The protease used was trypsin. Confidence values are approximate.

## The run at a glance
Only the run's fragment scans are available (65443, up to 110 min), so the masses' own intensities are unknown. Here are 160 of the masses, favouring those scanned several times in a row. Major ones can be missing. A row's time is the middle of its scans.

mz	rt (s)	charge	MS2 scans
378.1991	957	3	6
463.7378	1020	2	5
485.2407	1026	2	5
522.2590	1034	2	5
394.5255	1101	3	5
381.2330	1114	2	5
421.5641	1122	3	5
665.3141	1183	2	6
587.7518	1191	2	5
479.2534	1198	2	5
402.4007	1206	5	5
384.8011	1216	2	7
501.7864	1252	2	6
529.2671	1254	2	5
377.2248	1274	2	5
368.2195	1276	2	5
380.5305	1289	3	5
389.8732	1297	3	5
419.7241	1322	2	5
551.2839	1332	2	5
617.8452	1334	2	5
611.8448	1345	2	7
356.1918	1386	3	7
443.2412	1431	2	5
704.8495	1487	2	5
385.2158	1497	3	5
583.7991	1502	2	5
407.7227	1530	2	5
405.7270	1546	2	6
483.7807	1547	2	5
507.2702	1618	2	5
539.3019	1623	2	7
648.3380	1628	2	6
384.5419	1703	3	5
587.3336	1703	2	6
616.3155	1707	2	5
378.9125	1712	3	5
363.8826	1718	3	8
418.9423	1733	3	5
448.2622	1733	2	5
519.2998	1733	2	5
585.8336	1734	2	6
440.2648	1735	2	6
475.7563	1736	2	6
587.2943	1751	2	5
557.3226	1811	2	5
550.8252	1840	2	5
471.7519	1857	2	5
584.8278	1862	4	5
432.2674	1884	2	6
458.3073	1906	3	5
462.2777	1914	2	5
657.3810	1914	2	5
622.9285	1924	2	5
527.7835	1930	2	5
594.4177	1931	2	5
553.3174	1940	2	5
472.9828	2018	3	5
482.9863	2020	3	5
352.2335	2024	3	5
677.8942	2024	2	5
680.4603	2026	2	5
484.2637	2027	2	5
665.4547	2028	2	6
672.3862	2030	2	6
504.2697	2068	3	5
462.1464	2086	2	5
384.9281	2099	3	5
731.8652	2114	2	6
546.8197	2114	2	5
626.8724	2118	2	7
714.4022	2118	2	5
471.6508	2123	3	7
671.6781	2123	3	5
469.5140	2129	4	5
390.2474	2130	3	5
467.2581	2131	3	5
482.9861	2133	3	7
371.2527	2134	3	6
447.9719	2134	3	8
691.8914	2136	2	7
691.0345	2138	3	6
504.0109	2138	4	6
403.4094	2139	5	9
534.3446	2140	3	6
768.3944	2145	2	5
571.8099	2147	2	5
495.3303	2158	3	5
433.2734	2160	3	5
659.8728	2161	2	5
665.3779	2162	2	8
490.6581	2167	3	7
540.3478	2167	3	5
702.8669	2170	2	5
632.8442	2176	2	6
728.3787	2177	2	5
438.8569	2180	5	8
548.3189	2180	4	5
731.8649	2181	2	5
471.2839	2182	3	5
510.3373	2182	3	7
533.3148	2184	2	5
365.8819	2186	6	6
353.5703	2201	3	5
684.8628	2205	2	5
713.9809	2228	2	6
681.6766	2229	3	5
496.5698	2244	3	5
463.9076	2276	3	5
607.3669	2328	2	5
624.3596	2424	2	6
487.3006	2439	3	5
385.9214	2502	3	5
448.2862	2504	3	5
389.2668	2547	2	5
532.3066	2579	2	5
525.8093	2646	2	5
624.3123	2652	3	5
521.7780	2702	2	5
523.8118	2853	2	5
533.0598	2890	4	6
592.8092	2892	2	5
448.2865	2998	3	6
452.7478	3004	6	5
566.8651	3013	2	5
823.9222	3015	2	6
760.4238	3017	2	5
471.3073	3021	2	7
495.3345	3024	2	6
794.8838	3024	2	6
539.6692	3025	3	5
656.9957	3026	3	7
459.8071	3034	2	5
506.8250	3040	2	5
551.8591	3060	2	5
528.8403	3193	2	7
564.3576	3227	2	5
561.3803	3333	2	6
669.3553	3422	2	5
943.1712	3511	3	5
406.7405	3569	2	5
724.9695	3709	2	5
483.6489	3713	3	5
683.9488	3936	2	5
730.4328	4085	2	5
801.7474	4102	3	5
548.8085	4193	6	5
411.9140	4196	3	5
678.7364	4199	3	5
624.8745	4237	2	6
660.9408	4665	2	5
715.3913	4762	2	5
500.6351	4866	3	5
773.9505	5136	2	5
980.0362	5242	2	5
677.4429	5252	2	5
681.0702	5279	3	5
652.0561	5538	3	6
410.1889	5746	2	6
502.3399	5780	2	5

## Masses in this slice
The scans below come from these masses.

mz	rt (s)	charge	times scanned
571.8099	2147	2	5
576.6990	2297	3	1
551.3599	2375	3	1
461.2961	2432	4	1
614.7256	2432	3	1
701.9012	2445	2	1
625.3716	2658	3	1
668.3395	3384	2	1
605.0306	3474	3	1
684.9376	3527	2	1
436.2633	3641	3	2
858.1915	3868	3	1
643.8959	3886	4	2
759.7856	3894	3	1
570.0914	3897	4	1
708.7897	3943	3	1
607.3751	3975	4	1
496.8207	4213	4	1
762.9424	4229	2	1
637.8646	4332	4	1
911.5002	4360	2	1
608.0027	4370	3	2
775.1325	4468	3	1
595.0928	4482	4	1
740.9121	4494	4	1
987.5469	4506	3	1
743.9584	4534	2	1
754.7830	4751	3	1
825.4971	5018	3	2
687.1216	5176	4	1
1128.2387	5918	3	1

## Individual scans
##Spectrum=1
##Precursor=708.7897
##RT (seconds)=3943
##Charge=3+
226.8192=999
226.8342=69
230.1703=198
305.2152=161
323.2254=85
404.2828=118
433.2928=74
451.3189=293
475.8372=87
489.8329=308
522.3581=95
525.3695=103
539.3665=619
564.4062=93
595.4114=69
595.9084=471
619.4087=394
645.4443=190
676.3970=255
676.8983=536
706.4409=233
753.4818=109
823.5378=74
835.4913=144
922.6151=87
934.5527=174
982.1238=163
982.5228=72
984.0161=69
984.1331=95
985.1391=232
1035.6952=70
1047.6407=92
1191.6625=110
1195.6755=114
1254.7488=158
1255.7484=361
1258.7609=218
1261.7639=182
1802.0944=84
Fragment matches: y1 451.3189, y2 522.3581, y3 619.4087, y4 706.4409, y5 835.4913, y6 934.5527, y7 1047.6407, b3²⁺ 433.2928, b4²⁺ 489.8329, b5²⁺ 539.3665, b6²⁺ 595.9084, b7²⁺ 645.4443, b9²⁺ 753.4818, whole tag 305.2152
Possible identities:
#1 [+304.2071]-GK[+304.2071]ALVIVESPAK[+304.2071] - 99%

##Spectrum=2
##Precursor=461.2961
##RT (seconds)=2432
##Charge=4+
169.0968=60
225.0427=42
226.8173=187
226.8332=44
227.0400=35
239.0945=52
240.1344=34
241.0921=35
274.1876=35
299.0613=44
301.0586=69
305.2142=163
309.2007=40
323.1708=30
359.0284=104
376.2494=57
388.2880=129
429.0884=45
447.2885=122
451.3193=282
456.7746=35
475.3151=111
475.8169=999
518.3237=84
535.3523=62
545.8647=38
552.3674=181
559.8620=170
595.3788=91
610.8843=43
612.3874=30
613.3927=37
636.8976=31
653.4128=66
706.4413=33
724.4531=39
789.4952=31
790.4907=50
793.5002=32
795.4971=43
Fragment matches: y1 451.3193, y2 552.3674, y3 653.4128, y4 724.4531, y5 795.4971, b1 376.2494, b2 447.2885, b3 518.3237, b4²⁺ 475.8169, b6²⁺ 559.8620, b7²⁺ 595.3788, y4-H2O 706.4413, b8-H2O²⁺ 636.8976, int. PA 169.0968, int. PAA 240.1344, whole tag 305.2142
Possible identities:
#1 [+304.2071]-AAAK[+304.2071]PAATTK[+304.2071] - 99%

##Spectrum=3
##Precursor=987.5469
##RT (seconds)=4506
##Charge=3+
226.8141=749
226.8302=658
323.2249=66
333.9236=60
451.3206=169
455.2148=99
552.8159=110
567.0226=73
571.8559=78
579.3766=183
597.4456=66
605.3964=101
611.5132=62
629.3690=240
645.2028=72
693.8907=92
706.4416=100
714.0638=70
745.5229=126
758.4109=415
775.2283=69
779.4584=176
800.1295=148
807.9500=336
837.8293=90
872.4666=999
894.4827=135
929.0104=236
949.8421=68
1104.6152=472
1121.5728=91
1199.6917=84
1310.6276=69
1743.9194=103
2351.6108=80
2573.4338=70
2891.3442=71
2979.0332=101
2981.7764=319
Fragment matches: y1 451.3206, y2 579.3766, y4 779.4584, y5 894.4827, y7 1104.6152, y7²⁺ 552.8159, b4²⁺ 571.8559, b5²⁺ 629.3690, b6²⁺ 693.8907, b7²⁺ 758.4109, b8²⁺ 807.9500, b9 1743.9194, b9²⁺ 872.4666, b10²⁺ 929.0104, y8-H2O 1199.6917, int. PLDE 455.2148
Possible identities:
#1 [+304.2071]-EK[+304.2071]YIDEEVEIPLDEAQK[+304.2071] - 99%

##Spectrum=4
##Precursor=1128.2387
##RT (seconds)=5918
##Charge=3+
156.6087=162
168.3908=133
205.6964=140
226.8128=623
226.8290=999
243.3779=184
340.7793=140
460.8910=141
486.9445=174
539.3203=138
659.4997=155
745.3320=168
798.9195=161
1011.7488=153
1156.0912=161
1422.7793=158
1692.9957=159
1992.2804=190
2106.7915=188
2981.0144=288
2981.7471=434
Fragment matches: no assignments
Possible identities: unassigned

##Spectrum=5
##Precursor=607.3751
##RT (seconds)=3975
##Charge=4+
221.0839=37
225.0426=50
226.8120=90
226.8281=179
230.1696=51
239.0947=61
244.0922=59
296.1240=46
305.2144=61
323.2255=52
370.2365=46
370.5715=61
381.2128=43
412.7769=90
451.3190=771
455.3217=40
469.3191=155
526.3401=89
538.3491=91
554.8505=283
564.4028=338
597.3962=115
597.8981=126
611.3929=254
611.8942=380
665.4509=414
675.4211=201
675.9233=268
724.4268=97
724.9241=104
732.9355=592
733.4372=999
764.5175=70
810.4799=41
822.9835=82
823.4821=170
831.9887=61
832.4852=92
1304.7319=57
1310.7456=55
Fragment matches: y1 451.3190, y2 564.4028, y3 665.4509, y4 764.5175, b2²⁺ 412.7769, b3²⁺ 469.3191, b4²⁺ 526.3401, b5²⁺ 554.8505, b6²⁺ 611.3929, b7²⁺ 675.4211, b8²⁺ 732.9355, b10²⁺ 831.9887, b8-NH3²⁺ 724.4268, b10-H2O²⁺ 822.9835, int. QD 244.0922, whole tag 305.2144, b6²⁺ 13C 611.8942, b7²⁺ 13C 675.9233, b8-NH3²⁺ 13C 724.9241, b8²⁺ 13C 733.4372, b10²⁺ 13C 832.4852
Possible identities:
#1 [+304.2071]-SK[+304.2071]INGLQDPTVTLK[+304.2071] - 99%

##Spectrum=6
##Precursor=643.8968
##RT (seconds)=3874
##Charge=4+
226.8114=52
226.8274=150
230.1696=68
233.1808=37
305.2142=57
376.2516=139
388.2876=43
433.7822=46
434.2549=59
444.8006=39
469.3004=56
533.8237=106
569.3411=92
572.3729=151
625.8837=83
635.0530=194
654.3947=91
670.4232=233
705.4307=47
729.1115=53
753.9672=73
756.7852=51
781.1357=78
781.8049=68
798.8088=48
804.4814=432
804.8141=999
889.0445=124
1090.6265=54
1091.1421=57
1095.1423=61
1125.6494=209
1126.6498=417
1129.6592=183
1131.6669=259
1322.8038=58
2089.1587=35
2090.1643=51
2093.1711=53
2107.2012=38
Fragment matches: y6 670.4232, y9 1322.8038, y11²⁺ 753.9672, b1 434.2549, b2²⁺ 433.7822, b3²⁺ 469.3004, b4²⁺ 533.8237, b5²⁺ 569.3411, b6²⁺ 625.8837, b7²⁺ 654.3947, b9³⁺ 635.0530, whole tag 305.2142
Possible identities:
#1 [+304.2071]-EK[+304.2071]AEALGYK[+304.2071]PLATIR - 99%

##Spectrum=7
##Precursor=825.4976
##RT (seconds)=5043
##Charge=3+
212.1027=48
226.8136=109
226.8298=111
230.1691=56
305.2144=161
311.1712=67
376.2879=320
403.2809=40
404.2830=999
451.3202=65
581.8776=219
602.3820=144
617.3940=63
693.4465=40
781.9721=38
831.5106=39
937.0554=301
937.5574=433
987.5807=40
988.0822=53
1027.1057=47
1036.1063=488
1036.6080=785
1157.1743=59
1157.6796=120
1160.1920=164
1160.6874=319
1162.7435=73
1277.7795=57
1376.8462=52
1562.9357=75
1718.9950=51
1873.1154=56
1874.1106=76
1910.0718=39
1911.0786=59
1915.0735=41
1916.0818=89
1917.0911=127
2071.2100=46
Fragment matches: y1 451.3202, y3 693.4465, y7 1162.7435, y7²⁺ 581.8776, y8 1277.7795, y9 1376.8462, y11 1562.9357, y11²⁺ 781.9721, y12²⁺ 831.5106, y14 1873.1154, y14²⁺ 937.0554, y15²⁺ 987.5807, y16 2071.2100, y16²⁺ 1036.1063, b1 404.2830, b3 602.3820, y16-H2O²⁺ 1027.1057, a1 376.2879, int. PN 212.1027, int. PNV 311.1712, whole tag 305.2144, y14²⁺ 13C 937.5574, y15²⁺ 13C 988.0822, y16²⁺ 13C 1036.6080, y14 13C 1874.1106
Possible identities:
#1 [+304.2071]-VPTPNVSVVDLTVRLEK[+304.2071] - 99%

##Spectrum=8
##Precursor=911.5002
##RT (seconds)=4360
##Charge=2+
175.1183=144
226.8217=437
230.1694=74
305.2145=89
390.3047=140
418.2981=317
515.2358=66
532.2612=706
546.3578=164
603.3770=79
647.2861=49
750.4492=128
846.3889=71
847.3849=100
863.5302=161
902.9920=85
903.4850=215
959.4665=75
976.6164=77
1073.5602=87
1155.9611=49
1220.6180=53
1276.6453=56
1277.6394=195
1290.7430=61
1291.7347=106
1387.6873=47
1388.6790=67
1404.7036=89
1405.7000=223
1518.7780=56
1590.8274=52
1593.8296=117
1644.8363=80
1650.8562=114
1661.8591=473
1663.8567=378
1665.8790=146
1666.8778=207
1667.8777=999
Fragment matches: y1 175.1183, y4 532.2612, y5 647.2861, y7 846.3889, y8 959.4665, y11 1276.6453, y12 1404.7036, b1 418.2981, b2 546.3578, b3 603.3770, b4 750.4492, b5 863.5302, b6 976.6164, b9 1290.7430, y4-NH3 515.2358, y12-NH3 1387.6873, a1 390.3047, parent-NH3²⁺ 902.9920, whole tag 305.2145, y12-NH3 13C 1388.6790
Possible identities:
#1 [+304.2071]-LQGFIIAQDYGHR - 99%

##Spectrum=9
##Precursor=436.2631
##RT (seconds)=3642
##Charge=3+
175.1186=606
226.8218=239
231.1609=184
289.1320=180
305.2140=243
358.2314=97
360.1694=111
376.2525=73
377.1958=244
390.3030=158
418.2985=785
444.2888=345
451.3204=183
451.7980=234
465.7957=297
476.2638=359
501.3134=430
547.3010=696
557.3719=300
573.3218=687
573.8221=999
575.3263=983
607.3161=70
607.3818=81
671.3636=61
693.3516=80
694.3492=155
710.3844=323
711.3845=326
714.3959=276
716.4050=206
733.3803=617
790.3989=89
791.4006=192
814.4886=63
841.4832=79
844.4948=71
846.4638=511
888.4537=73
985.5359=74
Fragment matches: y1 175.1186, y3 377.1958, y4 476.2638, y5 547.3010, y6 733.3803, y7 846.4638, b1²⁺ 231.1609, b5²⁺ 465.7957, b6²⁺ 501.3134, y2-NH3 289.1320, y3-NH3 360.1694, b2-NH3 557.3719, b4-NH3 814.4886, whole tag 305.2140
Possible identities:
#1 [+304.2071]-RIWAVAMR - 99%

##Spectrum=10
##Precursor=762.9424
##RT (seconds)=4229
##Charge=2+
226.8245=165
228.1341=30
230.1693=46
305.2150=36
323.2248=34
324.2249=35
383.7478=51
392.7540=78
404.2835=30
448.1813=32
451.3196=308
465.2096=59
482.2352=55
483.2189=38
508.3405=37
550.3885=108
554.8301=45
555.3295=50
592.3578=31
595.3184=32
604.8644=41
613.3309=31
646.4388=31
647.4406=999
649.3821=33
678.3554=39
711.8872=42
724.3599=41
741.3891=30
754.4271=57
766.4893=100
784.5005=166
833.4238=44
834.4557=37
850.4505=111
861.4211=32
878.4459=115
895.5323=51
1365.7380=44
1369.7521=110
Fragment matches: y1 451.3196, y2 550.3885, y3 647.4406, y4 784.5005, y4²⁺ 392.7540, b4 741.3891, b5 878.4459, y4-H2O 766.4893, a5 850.4505, parent-NH3²⁺ 754.4271, whole tag 305.2150
Possible identities:
#1 [+304.2071]-APH[+15.9949]DHPVK[+304.2071] - 35%
#2 [+304.2071]-AP[+15.9949]HDHPVK[+304.2071] - 30%
#3 other - 35%
The site of the modification is ambiguous.

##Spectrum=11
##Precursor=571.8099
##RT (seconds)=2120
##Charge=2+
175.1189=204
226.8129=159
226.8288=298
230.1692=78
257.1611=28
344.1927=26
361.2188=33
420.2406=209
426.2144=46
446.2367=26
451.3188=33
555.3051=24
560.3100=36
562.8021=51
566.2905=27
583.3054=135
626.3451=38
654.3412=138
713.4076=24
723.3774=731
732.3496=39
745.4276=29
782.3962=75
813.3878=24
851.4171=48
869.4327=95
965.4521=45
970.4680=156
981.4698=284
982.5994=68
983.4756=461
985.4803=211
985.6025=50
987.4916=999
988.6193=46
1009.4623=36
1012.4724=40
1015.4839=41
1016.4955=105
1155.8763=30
Fragment matches: y1 175.1189, y3 361.2188, y5 560.3100, y6 723.3774, b1 420.2406, b2 583.3054, b3 654.3412, b4 782.3962, b5 869.4327, y2-NH3 257.1611, y3-NH3 344.1927, b5-H2O 851.4171, a2 555.3051, a3 626.3451, parent-H2O²⁺ 562.8021
Possible identities:
#1 [+304.2071]-DYAQSVR - 99%

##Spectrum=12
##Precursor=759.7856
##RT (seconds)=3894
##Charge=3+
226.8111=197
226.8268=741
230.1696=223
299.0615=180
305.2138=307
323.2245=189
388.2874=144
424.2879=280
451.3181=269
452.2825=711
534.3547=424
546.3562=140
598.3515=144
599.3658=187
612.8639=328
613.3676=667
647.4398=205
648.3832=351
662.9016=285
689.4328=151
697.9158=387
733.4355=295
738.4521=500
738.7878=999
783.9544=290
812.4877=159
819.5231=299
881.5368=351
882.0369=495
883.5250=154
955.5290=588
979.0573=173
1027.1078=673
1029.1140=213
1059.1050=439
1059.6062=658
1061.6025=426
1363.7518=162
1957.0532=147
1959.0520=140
Fragment matches: y1 451.3181, y2 598.3515, y4 812.4877, y5 883.5250, b1 452.2825, b5²⁺ 612.8639, b6²⁺ 648.3832, b7²⁺ 697.9158, b8²⁺ 733.4355, b9²⁺ 783.9544, y2-CH4SO 534.3547, y3-CH4SO 647.4398, y5-CH4SO 819.5231, a1 424.2879, parent-CH4SO³⁺ 738.4521, whole tag 305.2138, parent-CH4SO³⁺ 13C 738.7878
Possible identities:
#1 [+304.2071]-FPNK[+304.2071]EAVATIM[+15.9949]K[+304.2071] - 99%

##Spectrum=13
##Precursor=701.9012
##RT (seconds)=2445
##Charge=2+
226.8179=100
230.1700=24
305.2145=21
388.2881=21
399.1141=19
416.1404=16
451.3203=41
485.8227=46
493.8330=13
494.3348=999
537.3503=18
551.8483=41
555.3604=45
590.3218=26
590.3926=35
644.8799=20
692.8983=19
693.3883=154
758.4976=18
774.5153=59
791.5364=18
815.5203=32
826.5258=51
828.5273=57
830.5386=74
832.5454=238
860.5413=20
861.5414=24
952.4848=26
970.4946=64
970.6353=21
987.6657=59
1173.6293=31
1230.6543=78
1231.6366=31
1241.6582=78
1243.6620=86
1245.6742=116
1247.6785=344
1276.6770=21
Fragment matches: y1 451.3203, y4 791.5364, y6 987.6657, y6²⁺ 494.3348, y7²⁺ 551.8483, y9²⁺ 644.8799, b4 416.1404, b9 952.4848, y2-NH3 590.3926, y4-NH3 774.5153, y6-NH3 970.6353, y6-NH3²⁺ 485.8227, b4-NH3 399.1141, parent-H2O²⁺ 692.8983, parent-NH3²⁺ 693.3883, int. PVAIR 537.3503, whole tag 305.2145
Possible identities:
#1 NGEDPVAIRK[+304.2071] - 99%

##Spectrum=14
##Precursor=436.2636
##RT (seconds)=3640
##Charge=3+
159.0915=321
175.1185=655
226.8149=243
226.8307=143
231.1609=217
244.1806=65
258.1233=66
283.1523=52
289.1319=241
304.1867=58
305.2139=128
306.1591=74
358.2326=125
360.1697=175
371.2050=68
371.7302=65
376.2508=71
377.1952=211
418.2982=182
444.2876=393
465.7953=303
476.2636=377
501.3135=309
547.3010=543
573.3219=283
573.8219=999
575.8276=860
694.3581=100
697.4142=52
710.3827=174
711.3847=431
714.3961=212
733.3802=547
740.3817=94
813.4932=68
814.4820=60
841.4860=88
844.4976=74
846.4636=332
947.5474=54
The same precursor as scan 9 and at about the same time. The peaks in common include scan 9's b5²⁺, b6²⁺, y1, y3, y4, y5, y6 and y7.
Fragment matches: y1 175.1185, y2 306.1591, y3 377.1952, y4 476.2636, y5 547.3010, y6 733.3802, y7 846.4636, b1²⁺ 231.1609, b5²⁺ 465.7953, b6²⁺ 501.3135, y2-NH3 289.1319, y3-NH3 360.1697, b4-NH3 814.4820, int. WA 258.1233, int. IWA 371.2050, immonium W 159.0915, whole tag 305.2139
Possible identities:
#1 [+304.2071]-RIWAVAMR - 99%

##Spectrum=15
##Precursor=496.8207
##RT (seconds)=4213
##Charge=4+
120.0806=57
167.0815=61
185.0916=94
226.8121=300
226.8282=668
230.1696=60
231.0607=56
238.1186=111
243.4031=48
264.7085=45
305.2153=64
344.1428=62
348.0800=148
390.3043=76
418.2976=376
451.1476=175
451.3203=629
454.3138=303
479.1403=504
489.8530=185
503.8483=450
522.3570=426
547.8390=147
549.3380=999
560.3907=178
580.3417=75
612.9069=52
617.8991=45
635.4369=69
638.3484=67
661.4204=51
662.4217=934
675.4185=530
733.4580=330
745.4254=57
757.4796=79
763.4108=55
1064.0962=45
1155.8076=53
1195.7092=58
Fragment matches: y1 451.3203, y2 522.3570, y3 635.4369, b1 418.2976, b3²⁺ 454.3138, b4²⁺ 503.8483, b5²⁺ 560.3907, b6²⁺ 617.8991, b7²⁺ 675.4185, a1 390.3043, int. LN[+0.9840]D 344.1428, whole tag 305.2153
Possible identities:
#1 [+304.2071]-LK[+304.2071]GVLN[+0.9840]DLAK[+304.2071] - 98%

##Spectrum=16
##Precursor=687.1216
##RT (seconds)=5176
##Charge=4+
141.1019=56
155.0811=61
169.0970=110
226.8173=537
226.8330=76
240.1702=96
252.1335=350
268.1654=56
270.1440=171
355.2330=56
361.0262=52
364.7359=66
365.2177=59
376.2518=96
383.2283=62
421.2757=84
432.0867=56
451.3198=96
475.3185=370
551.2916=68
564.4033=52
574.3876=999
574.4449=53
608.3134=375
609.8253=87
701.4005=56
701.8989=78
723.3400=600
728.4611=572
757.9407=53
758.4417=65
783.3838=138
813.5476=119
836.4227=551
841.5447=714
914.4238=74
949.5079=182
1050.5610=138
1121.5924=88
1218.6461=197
Fragment matches: y1 451.3198, y9²⁺ 701.4005, y10²⁺ 757.9407, b4 783.3838, b5 914.4238, y9²⁺ 13C 701.8989, y10²⁺ 13C 758.4417
Possible identities:
#1 [+304.2071]-EAYDMFGIIFEGHPNLRK[+304.2071] - 90%

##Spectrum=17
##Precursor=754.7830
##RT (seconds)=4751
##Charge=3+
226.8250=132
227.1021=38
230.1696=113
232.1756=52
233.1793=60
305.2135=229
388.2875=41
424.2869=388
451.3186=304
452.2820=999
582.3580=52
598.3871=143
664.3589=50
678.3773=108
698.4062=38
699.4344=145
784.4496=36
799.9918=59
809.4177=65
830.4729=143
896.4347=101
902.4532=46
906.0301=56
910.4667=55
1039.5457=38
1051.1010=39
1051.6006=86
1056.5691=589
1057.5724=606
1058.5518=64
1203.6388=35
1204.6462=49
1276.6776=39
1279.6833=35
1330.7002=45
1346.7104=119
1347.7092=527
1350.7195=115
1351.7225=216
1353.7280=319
Fragment matches: y1 451.3186, y2 582.3580, y9²⁺ 799.9918, y11²⁺ 906.0301, b1 452.2820, b3 664.3589, b7²⁺ 698.4062, b9²⁺ 784.4496, a1 424.2869, whole tag 305.2135
Possible identities:
#1 [+304.2071]-FPN[+0.9840]K[+304.2071]EAVATIMK[+304.2071] - 98%

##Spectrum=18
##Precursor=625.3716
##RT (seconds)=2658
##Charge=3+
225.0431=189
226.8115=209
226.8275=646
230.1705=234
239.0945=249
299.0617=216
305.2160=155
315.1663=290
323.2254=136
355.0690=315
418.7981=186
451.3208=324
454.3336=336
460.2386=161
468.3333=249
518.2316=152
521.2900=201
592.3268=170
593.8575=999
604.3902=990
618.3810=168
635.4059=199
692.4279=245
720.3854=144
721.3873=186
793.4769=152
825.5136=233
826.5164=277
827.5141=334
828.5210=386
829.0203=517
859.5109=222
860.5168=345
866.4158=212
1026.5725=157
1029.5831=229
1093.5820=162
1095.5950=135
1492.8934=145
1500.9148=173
Fragment matches: no assignments
Possible identities: unidentified

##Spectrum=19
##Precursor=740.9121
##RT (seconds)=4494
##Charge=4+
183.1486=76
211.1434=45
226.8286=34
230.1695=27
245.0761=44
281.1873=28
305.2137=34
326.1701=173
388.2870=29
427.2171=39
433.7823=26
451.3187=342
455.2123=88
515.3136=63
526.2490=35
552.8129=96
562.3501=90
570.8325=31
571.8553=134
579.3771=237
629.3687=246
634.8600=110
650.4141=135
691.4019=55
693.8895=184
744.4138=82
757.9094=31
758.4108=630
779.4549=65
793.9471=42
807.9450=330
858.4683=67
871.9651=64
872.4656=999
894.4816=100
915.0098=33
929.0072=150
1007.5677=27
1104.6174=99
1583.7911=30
The same neutral mass as scan 3, at another charge and at about the same time. Recurring here: scan 3's b9²⁺, b10²⁺, y1, y2, y4, y5, y7 and y7²⁺.
Fragment matches: y1 451.3187, y2 579.3771, y3 650.4141, y4 779.4549, y5 894.4816, y6 1007.5677, y7 1104.6174, y7²⁺ 552.8129, b2²⁺ 433.7823, b3²⁺ 515.3136, b4²⁺ 571.8553, b5²⁺ 629.3687, b6²⁺ 693.8895, b7²⁺ 758.4108, b8²⁺ 807.9450, b9²⁺ 872.4656, b10²⁺ 929.0072, y2-NH3 562.3501, int. IP-CO 183.1486, int. IP 211.1434, int. DE 245.0761, int. PLD 326.1701, int. PLDE 455.2123, int. PLDEA 526.2490, whole tag 305.2137
Possible identities:
#1 [+304.2071]-EK[+304.2071]YIDEEVEIPLDEAQK[+304.2071] - 98%

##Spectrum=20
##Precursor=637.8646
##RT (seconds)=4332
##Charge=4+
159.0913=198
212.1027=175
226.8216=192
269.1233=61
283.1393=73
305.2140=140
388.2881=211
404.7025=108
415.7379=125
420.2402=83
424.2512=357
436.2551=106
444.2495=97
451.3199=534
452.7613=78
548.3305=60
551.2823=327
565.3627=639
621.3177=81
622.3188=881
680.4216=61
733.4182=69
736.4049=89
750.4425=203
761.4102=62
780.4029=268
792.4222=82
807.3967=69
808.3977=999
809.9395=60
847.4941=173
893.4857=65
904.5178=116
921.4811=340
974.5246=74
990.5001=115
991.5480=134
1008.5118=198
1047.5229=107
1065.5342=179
Fragment matches: y1 451.3199, y3 680.4216, b1 420.2402, b7²⁺ 736.4049, b8²⁺ 809.9395, whole tag 305.2140
Possible identities:
#1 [+304.2071]-DPYK[+304.2071]FPDFIHTQK[+304.2071] - 75%
#2 other - 25%
Likely interfering peptide: [+304.2071]-MDAWLSGPNANK[+304.2071] (3+), giving b2 551.2823, y2 565.3627, b3 622.3188, y4 750.4425, b4 808.3977, y5 847.4941, y6 904.5178, b5 921.4811, y7 991.5480, b6 1008.5118, b7 1065.5342

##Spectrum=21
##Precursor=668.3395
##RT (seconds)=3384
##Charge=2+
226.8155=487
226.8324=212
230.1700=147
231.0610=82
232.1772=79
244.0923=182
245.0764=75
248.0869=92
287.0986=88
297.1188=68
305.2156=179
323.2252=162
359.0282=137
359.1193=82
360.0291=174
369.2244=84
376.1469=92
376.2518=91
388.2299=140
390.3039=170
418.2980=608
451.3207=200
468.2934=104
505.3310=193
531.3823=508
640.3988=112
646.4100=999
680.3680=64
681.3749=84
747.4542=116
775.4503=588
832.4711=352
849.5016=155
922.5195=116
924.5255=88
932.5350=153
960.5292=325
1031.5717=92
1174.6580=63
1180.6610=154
Fragment matches: y2 248.0869, y4 376.1469, b1 418.2980, b2 531.3823, b3 646.4100, b4 775.4503, b5 832.4711, b6 960.5292, b7 1031.5717, y2-NH3 231.0610, y3-H2O 287.0986, y4-NH3 359.1193, a1 390.3039, a4 747.4542, a6 932.5350, int. AGD 244.0923, int. DE 245.0764, whole tag 305.2156
Possible identities:
#1 [+304.2071]-LLDEGQAGDN - 99%

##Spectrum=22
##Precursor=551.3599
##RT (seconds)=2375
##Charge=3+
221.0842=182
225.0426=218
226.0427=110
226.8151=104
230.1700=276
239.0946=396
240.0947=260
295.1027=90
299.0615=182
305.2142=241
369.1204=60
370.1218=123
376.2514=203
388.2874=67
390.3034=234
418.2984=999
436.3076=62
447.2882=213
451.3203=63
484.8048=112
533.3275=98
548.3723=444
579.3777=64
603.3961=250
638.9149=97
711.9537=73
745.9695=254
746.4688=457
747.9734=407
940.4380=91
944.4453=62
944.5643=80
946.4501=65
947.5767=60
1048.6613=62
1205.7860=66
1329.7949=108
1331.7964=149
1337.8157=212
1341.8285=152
Fragment matches: y1 451.3203, y2 548.3723, y6 1205.7860, y6²⁺ 603.3961, y7²⁺ 638.9149, b1 376.2514, b2 447.2882, whole tag 305.2142
Possible identities:
#1 [+304.2071]-AAPAGK[+304.2071]PK[+304.2071] - 99%

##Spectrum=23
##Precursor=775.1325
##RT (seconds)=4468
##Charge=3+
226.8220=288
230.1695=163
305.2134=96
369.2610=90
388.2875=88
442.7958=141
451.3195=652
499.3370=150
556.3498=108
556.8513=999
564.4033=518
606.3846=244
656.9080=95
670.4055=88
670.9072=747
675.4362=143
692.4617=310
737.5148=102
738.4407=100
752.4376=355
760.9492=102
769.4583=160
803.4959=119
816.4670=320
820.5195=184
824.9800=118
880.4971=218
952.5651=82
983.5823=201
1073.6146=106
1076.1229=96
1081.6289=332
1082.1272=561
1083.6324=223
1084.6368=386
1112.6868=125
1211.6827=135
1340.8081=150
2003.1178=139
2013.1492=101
Fragment matches: y1 451.3195, y2 564.4033, y3 692.4617, y4 820.5195, y5 983.5823, y7 1211.6827, b1 737.5148, b1²⁺ 369.2610, b2²⁺ 442.7958, b3²⁺ 499.3370, b4 1112.6868, b4²⁺ 556.8513, b5²⁺ 606.3846, b6 1340.8081, b6²⁺ 670.9072, b7²⁺ 752.4376, b8²⁺ 816.4670, b9²⁺ 880.4971, y3-NH3 675.4362, y4-NH3 803.4959, parent-NH3³⁺ 769.4583, whole tag 305.2134
Possible identities:
#1 [+304.2071]-K[+304.2071]FLDVEYQQLK[+304.2071] - 99%

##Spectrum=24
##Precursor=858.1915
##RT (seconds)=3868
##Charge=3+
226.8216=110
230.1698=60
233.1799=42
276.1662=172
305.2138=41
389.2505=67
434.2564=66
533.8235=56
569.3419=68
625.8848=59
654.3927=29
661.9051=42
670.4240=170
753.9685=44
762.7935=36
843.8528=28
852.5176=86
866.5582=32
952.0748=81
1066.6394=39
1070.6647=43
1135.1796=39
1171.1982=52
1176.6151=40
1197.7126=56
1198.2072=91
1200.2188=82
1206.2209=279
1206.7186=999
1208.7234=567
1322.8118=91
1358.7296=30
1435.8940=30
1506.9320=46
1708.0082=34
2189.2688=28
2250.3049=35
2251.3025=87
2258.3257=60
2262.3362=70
The same neutral mass as scan 6, in a different charge state and at about the same time. The peaks in common include scan 6's b1, b4²⁺, b5²⁺, b6²⁺, b7²⁺, y6, y9 and y11²⁺.
Fragment matches: y3 389.2505, y6 670.4240, y9 1322.8118, y9²⁺ 661.9051, y10 1435.8940, y11 1506.9320, y11²⁺ 753.9685, b1 434.2564, b2 866.5582, b4 1066.6394, b4²⁺ 533.8235, b5²⁺ 569.3419, b6²⁺ 625.8848, b7²⁺ 654.3927, b9²⁺ 952.0748, parent-NH3³⁺ 852.5176, whole tag 305.2138
Possible identities:
#1 [+304.2071]-EK[+304.2071]AEALGYK[+304.2071]PLATIR - 99%

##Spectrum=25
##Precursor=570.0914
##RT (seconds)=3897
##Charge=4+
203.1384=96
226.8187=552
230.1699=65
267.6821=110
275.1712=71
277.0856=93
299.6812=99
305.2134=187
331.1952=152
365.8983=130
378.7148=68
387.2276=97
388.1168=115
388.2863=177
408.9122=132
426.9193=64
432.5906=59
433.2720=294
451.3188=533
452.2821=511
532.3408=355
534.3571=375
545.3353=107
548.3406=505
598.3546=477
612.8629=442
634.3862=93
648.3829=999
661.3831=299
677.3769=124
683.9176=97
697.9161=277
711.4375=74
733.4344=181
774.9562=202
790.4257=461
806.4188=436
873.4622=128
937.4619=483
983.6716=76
The same neutral mass as scan 12, at another charge and at about the same time. The peaks in common include that scan's b1, b5²⁺, b6²⁺, b7²⁺, b8²⁺, y1 and y2.
Fragment matches: y1 451.3188, y2 598.3546, y2²⁺ 299.6812, y3 711.4375, b1 452.2821, b4²⁺ 548.3406, b5²⁺ 612.8629, b6²⁺ 648.3829, b7²⁺ 697.9161, b8²⁺ 733.4344, y2-CH4SO 534.3571, y2-CH4SO²⁺ 267.6821, b9-H2O²⁺ 774.9562, whole tag 305.2134
Possible identities:
#1 [+304.2071]-FPNK[+304.2071]EAVATIM[+15.9949]K[+304.2071] - 99%

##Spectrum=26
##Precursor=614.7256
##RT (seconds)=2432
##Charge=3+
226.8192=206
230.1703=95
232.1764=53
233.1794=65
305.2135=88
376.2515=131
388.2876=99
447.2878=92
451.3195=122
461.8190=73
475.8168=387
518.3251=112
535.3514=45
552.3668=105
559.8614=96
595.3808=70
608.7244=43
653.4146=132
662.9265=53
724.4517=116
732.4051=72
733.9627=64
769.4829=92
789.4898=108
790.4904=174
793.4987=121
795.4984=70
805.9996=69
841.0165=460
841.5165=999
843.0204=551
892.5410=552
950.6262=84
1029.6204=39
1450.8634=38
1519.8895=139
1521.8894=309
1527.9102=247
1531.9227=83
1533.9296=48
The same neutral mass as scan 2, at another charge and at about the same time. Recurring here: scan 2's b3, b4²⁺, b6²⁺, b7²⁺, y1, y2, y3 and y4.
Fragment matches: y1 451.3195, y2 552.3668, y3 653.4146, y4 724.4517, y6 892.5410, y7²⁺ 662.9265, y9²⁺ 733.9627, b1 376.2515, b2 447.2878, b3 518.3251, b4 950.6262, b4²⁺ 475.8168, b6²⁺ 559.8614, b7²⁺ 595.3808, parent-H2O³⁺ 608.7244, whole tag 305.2135
Possible identities:
#1 [+304.2071]-AAAK[+304.2071]PAATTK[+304.2071] - 99%

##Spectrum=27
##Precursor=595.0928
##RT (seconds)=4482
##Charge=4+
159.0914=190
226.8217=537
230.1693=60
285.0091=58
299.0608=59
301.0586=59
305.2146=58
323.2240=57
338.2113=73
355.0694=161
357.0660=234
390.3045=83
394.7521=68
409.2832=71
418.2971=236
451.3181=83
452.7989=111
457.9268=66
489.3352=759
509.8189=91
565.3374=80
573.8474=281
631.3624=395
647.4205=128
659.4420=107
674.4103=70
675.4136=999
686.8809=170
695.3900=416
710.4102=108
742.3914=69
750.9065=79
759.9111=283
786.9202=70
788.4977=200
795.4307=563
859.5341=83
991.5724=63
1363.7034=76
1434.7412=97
Fragment matches: y4²⁺ 409.2832, y5²⁺ 452.7989, y6²⁺ 509.8189, y7²⁺ 573.8474, y8²⁺ 631.3624, y9²⁺ 695.3900, y10²⁺ 759.9111, y11²⁺ 795.4307, b1 418.2971, b2 489.3352, b3 675.4136, b4 788.4977, b5 859.5341, y7-NH3²⁺ 565.3374, y9-NH3²⁺ 686.8809, y10-H2O²⁺ 750.9065, y11-NH3²⁺ 786.9202, a1 390.3045, a3 647.4205, immonium W 159.0914, whole tag 305.2146
Possible identities:
#1 [+304.2071]-LAWLAEQDQNSPIK[+304.2071]R - 99%

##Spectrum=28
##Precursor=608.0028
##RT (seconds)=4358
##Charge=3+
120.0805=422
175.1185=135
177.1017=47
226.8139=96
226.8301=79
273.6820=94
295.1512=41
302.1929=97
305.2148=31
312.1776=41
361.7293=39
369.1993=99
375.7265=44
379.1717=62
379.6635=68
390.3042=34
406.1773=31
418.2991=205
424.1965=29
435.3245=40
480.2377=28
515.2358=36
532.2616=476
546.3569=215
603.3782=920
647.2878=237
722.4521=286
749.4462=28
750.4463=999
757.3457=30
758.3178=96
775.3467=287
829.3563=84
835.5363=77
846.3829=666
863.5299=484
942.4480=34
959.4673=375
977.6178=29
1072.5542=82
The same neutral mass as scan 8, at another charge and at about the same time. Shared peaks include that scan's b3, b4, b5, y1, y4, y5, y7 and y8.
Fragment matches: y1 175.1185, y2 312.1776, y3 369.1993, y4 532.2616, y5 647.2878, y6 775.3467, y7 846.3829, y8 959.4673, y8²⁺ 480.2377, y9 1072.5542, b1 418.2991, b2 546.3569, b3 603.3782, b4 750.4463, b5 863.5299, y2-NH3 295.1512, y4-NH3 515.2358, y6-NH3 758.3178, y6-H2O²⁺ 379.1717, y6-NH3²⁺ 379.6635, y7-NH3 829.3563, y8-NH3 942.4480, a1 390.3042, a4 722.4521, a5 835.5363, immonium F 120.0805, whole tag 305.2148
Possible identities:
#1 [+304.2071]-LQGFIIAQDYGHR - 99%

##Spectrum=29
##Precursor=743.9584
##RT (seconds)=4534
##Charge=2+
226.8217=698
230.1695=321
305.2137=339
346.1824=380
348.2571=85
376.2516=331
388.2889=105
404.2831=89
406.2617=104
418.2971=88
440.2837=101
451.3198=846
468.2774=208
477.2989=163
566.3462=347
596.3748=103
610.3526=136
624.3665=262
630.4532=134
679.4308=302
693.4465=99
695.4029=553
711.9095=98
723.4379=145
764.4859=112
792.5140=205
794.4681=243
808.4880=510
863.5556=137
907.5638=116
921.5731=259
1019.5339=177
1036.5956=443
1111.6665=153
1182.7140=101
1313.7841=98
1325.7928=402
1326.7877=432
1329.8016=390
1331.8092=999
Fragment matches: y1 451.3198, y2 566.3462, y3 679.4308, y4 792.5140, y5 863.5556, y7 1111.6665, b1 376.2516, b2 477.2989, b3 624.3665, b4 695.4029, b5 808.4880, b6 921.5731, b7 1036.5956, a1 348.2571, a3 596.3748, whole tag 305.2137
Possible identities:
#1 [+304.2071]-ATFALIDK[+304.2071] - 98%

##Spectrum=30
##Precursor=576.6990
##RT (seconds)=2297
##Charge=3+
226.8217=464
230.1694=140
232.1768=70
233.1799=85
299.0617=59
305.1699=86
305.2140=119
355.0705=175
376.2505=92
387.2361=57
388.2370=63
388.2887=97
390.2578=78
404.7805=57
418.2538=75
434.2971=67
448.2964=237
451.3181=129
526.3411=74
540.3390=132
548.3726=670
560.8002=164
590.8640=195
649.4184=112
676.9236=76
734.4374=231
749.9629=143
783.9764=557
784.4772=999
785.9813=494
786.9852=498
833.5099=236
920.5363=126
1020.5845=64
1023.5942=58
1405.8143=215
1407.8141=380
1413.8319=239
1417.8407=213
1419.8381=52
Fragment matches: y1 451.3181, y2 548.3726, y3 649.4184, y5 833.5099, y6 920.5363, y7²⁺ 676.9236, b1 376.2505, b2²⁺ 404.7805, b3²⁺ 448.2964, b5²⁺ 540.3390, b6²⁺ 590.8640, y1-NH3 434.2971, whole tag 305.2140
Possible identities:
#1 [+304.2071]-AK[+304.2071]SPSTPK[+304.2071] - 99%

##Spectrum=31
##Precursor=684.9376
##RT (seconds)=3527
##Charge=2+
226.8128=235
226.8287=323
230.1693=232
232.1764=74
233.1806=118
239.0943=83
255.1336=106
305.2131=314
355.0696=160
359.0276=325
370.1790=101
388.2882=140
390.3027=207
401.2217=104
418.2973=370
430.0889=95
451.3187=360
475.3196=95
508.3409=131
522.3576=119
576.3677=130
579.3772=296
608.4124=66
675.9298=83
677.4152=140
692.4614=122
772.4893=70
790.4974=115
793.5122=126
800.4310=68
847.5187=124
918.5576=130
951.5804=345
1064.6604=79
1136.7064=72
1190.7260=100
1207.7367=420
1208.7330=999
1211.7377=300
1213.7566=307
Fragment matches: y1 451.3187, y2 522.3576, y3 579.3772, y4 692.4614, y5 793.5122, y7 951.5804, b1 418.2973, b2 475.3196, b3 576.3677, b4 677.4152, b5 790.4974, b6 847.5187, b7 918.5576, b5-H2O 772.4893, a1 390.3027, parent-H2O²⁺ 675.9298, whole tag 305.2131
Possible identities:
#1 [+304.2071]-IGTTLGAK[+304.2071] - 99%

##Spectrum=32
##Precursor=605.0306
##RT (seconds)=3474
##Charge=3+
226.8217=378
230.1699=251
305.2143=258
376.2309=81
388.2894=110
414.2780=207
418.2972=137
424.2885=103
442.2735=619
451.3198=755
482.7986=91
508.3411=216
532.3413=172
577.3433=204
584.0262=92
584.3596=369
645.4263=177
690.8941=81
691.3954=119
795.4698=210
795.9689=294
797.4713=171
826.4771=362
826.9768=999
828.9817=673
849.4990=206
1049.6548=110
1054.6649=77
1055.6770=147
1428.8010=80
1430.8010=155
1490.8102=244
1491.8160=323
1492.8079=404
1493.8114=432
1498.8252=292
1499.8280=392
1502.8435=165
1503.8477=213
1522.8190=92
Fragment matches: y1 451.3198, y5 849.4990, b1 418.2972, b2 532.3413, b3 645.4263, b5²⁺ 482.7986, whole tag 305.2143
Possible identities:
#1 [+304.2071]-LNLYRPATEK[+304.2071] - 65%
#2 other - 35%

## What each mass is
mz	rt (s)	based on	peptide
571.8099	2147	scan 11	[+304.2071]-DYAQSVR
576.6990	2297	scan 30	[+304.2071]-AK[+304.2071]SPSTPK[+304.2071]
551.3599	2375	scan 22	[+304.2071]-AAPAGK[+304.2071]PK[+304.2071]
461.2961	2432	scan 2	[+304.2071]-AAAK[+304.2071]PAATTK[+304.2071]
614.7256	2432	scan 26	[+304.2071]-AAAK[+304.2071]PAATTK[+304.2071]
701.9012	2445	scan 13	NGEDPVAIRK[+304.2071]
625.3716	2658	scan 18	unknown
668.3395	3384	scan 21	[+304.2071]-LLDEGQAGDN
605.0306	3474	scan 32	[+304.2071]-LNLYRPATEK[+304.2071] (uncertain)
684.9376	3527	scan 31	[+304.2071]-IGTTLGAK[+304.2071]
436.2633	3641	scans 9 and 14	[+304.2071]-RIWAVAMR
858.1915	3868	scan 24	[+304.2071]-EK[+304.2071]AEALGYK[+304.2071]PLATIR
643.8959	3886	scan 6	[+304.2071]-EK[+304.2071]AEALGYK[+304.2071]PLATIR
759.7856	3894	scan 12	[+304.2071]-FPNK[+304.2071]EAVATIM[+15.9949]K[+304.2071]
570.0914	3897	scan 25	[+304.2071]-FPNK[+304.2071]EAVATIM[+15.9949]K[+304.2071]
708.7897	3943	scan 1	[+304.2071]-GK[+304.2071]ALVIVESPAK[+304.2071]
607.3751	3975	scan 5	[+304.2071]-SK[+304.2071]INGLQDPTVTLK[+304.2071]
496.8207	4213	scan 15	[+304.2071]-LK[+304.2071]GVLN[+0.9840]DLAK[+304.2071]
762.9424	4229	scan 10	[+304.2071]-APH[+15.9949]DHPVK[+304.2071] (only a guess)
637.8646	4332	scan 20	[+304.2071]-DPYK[+304.2071]FPDFIHTQK[+304.2071] (uncertain)
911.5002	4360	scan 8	[+304.2071]-LQGFIIAQDYGHR
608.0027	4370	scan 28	[+304.2071]-LQGFIIAQDYGHR
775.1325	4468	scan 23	[+304.2071]-K[+304.2071]FLDVEYQQLK[+304.2071]
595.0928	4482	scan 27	[+304.2071]-LAWLAEQDQNSPIK[+304.2071]R
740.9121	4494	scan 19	[+304.2071]-EK[+304.2071]YIDEEVEIPLDEAQK[+304.2071]
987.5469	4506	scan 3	[+304.2071]-EK[+304.2071]YIDEEVEIPLDEAQK[+304.2071]
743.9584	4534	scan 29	[+304.2071]-ATFALIDK[+304.2071]
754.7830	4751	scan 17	[+304.2071]-FPN[+0.9840]K[+304.2071]EAVATIMK[+304.2071]
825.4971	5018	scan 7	[+304.2071]-VPTPNVSVVDLTVRLEK[+304.2071]
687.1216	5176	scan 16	[+304.2071]-EAYDMFGIIFEGHPNLRK[+304.2071]
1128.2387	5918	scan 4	unknown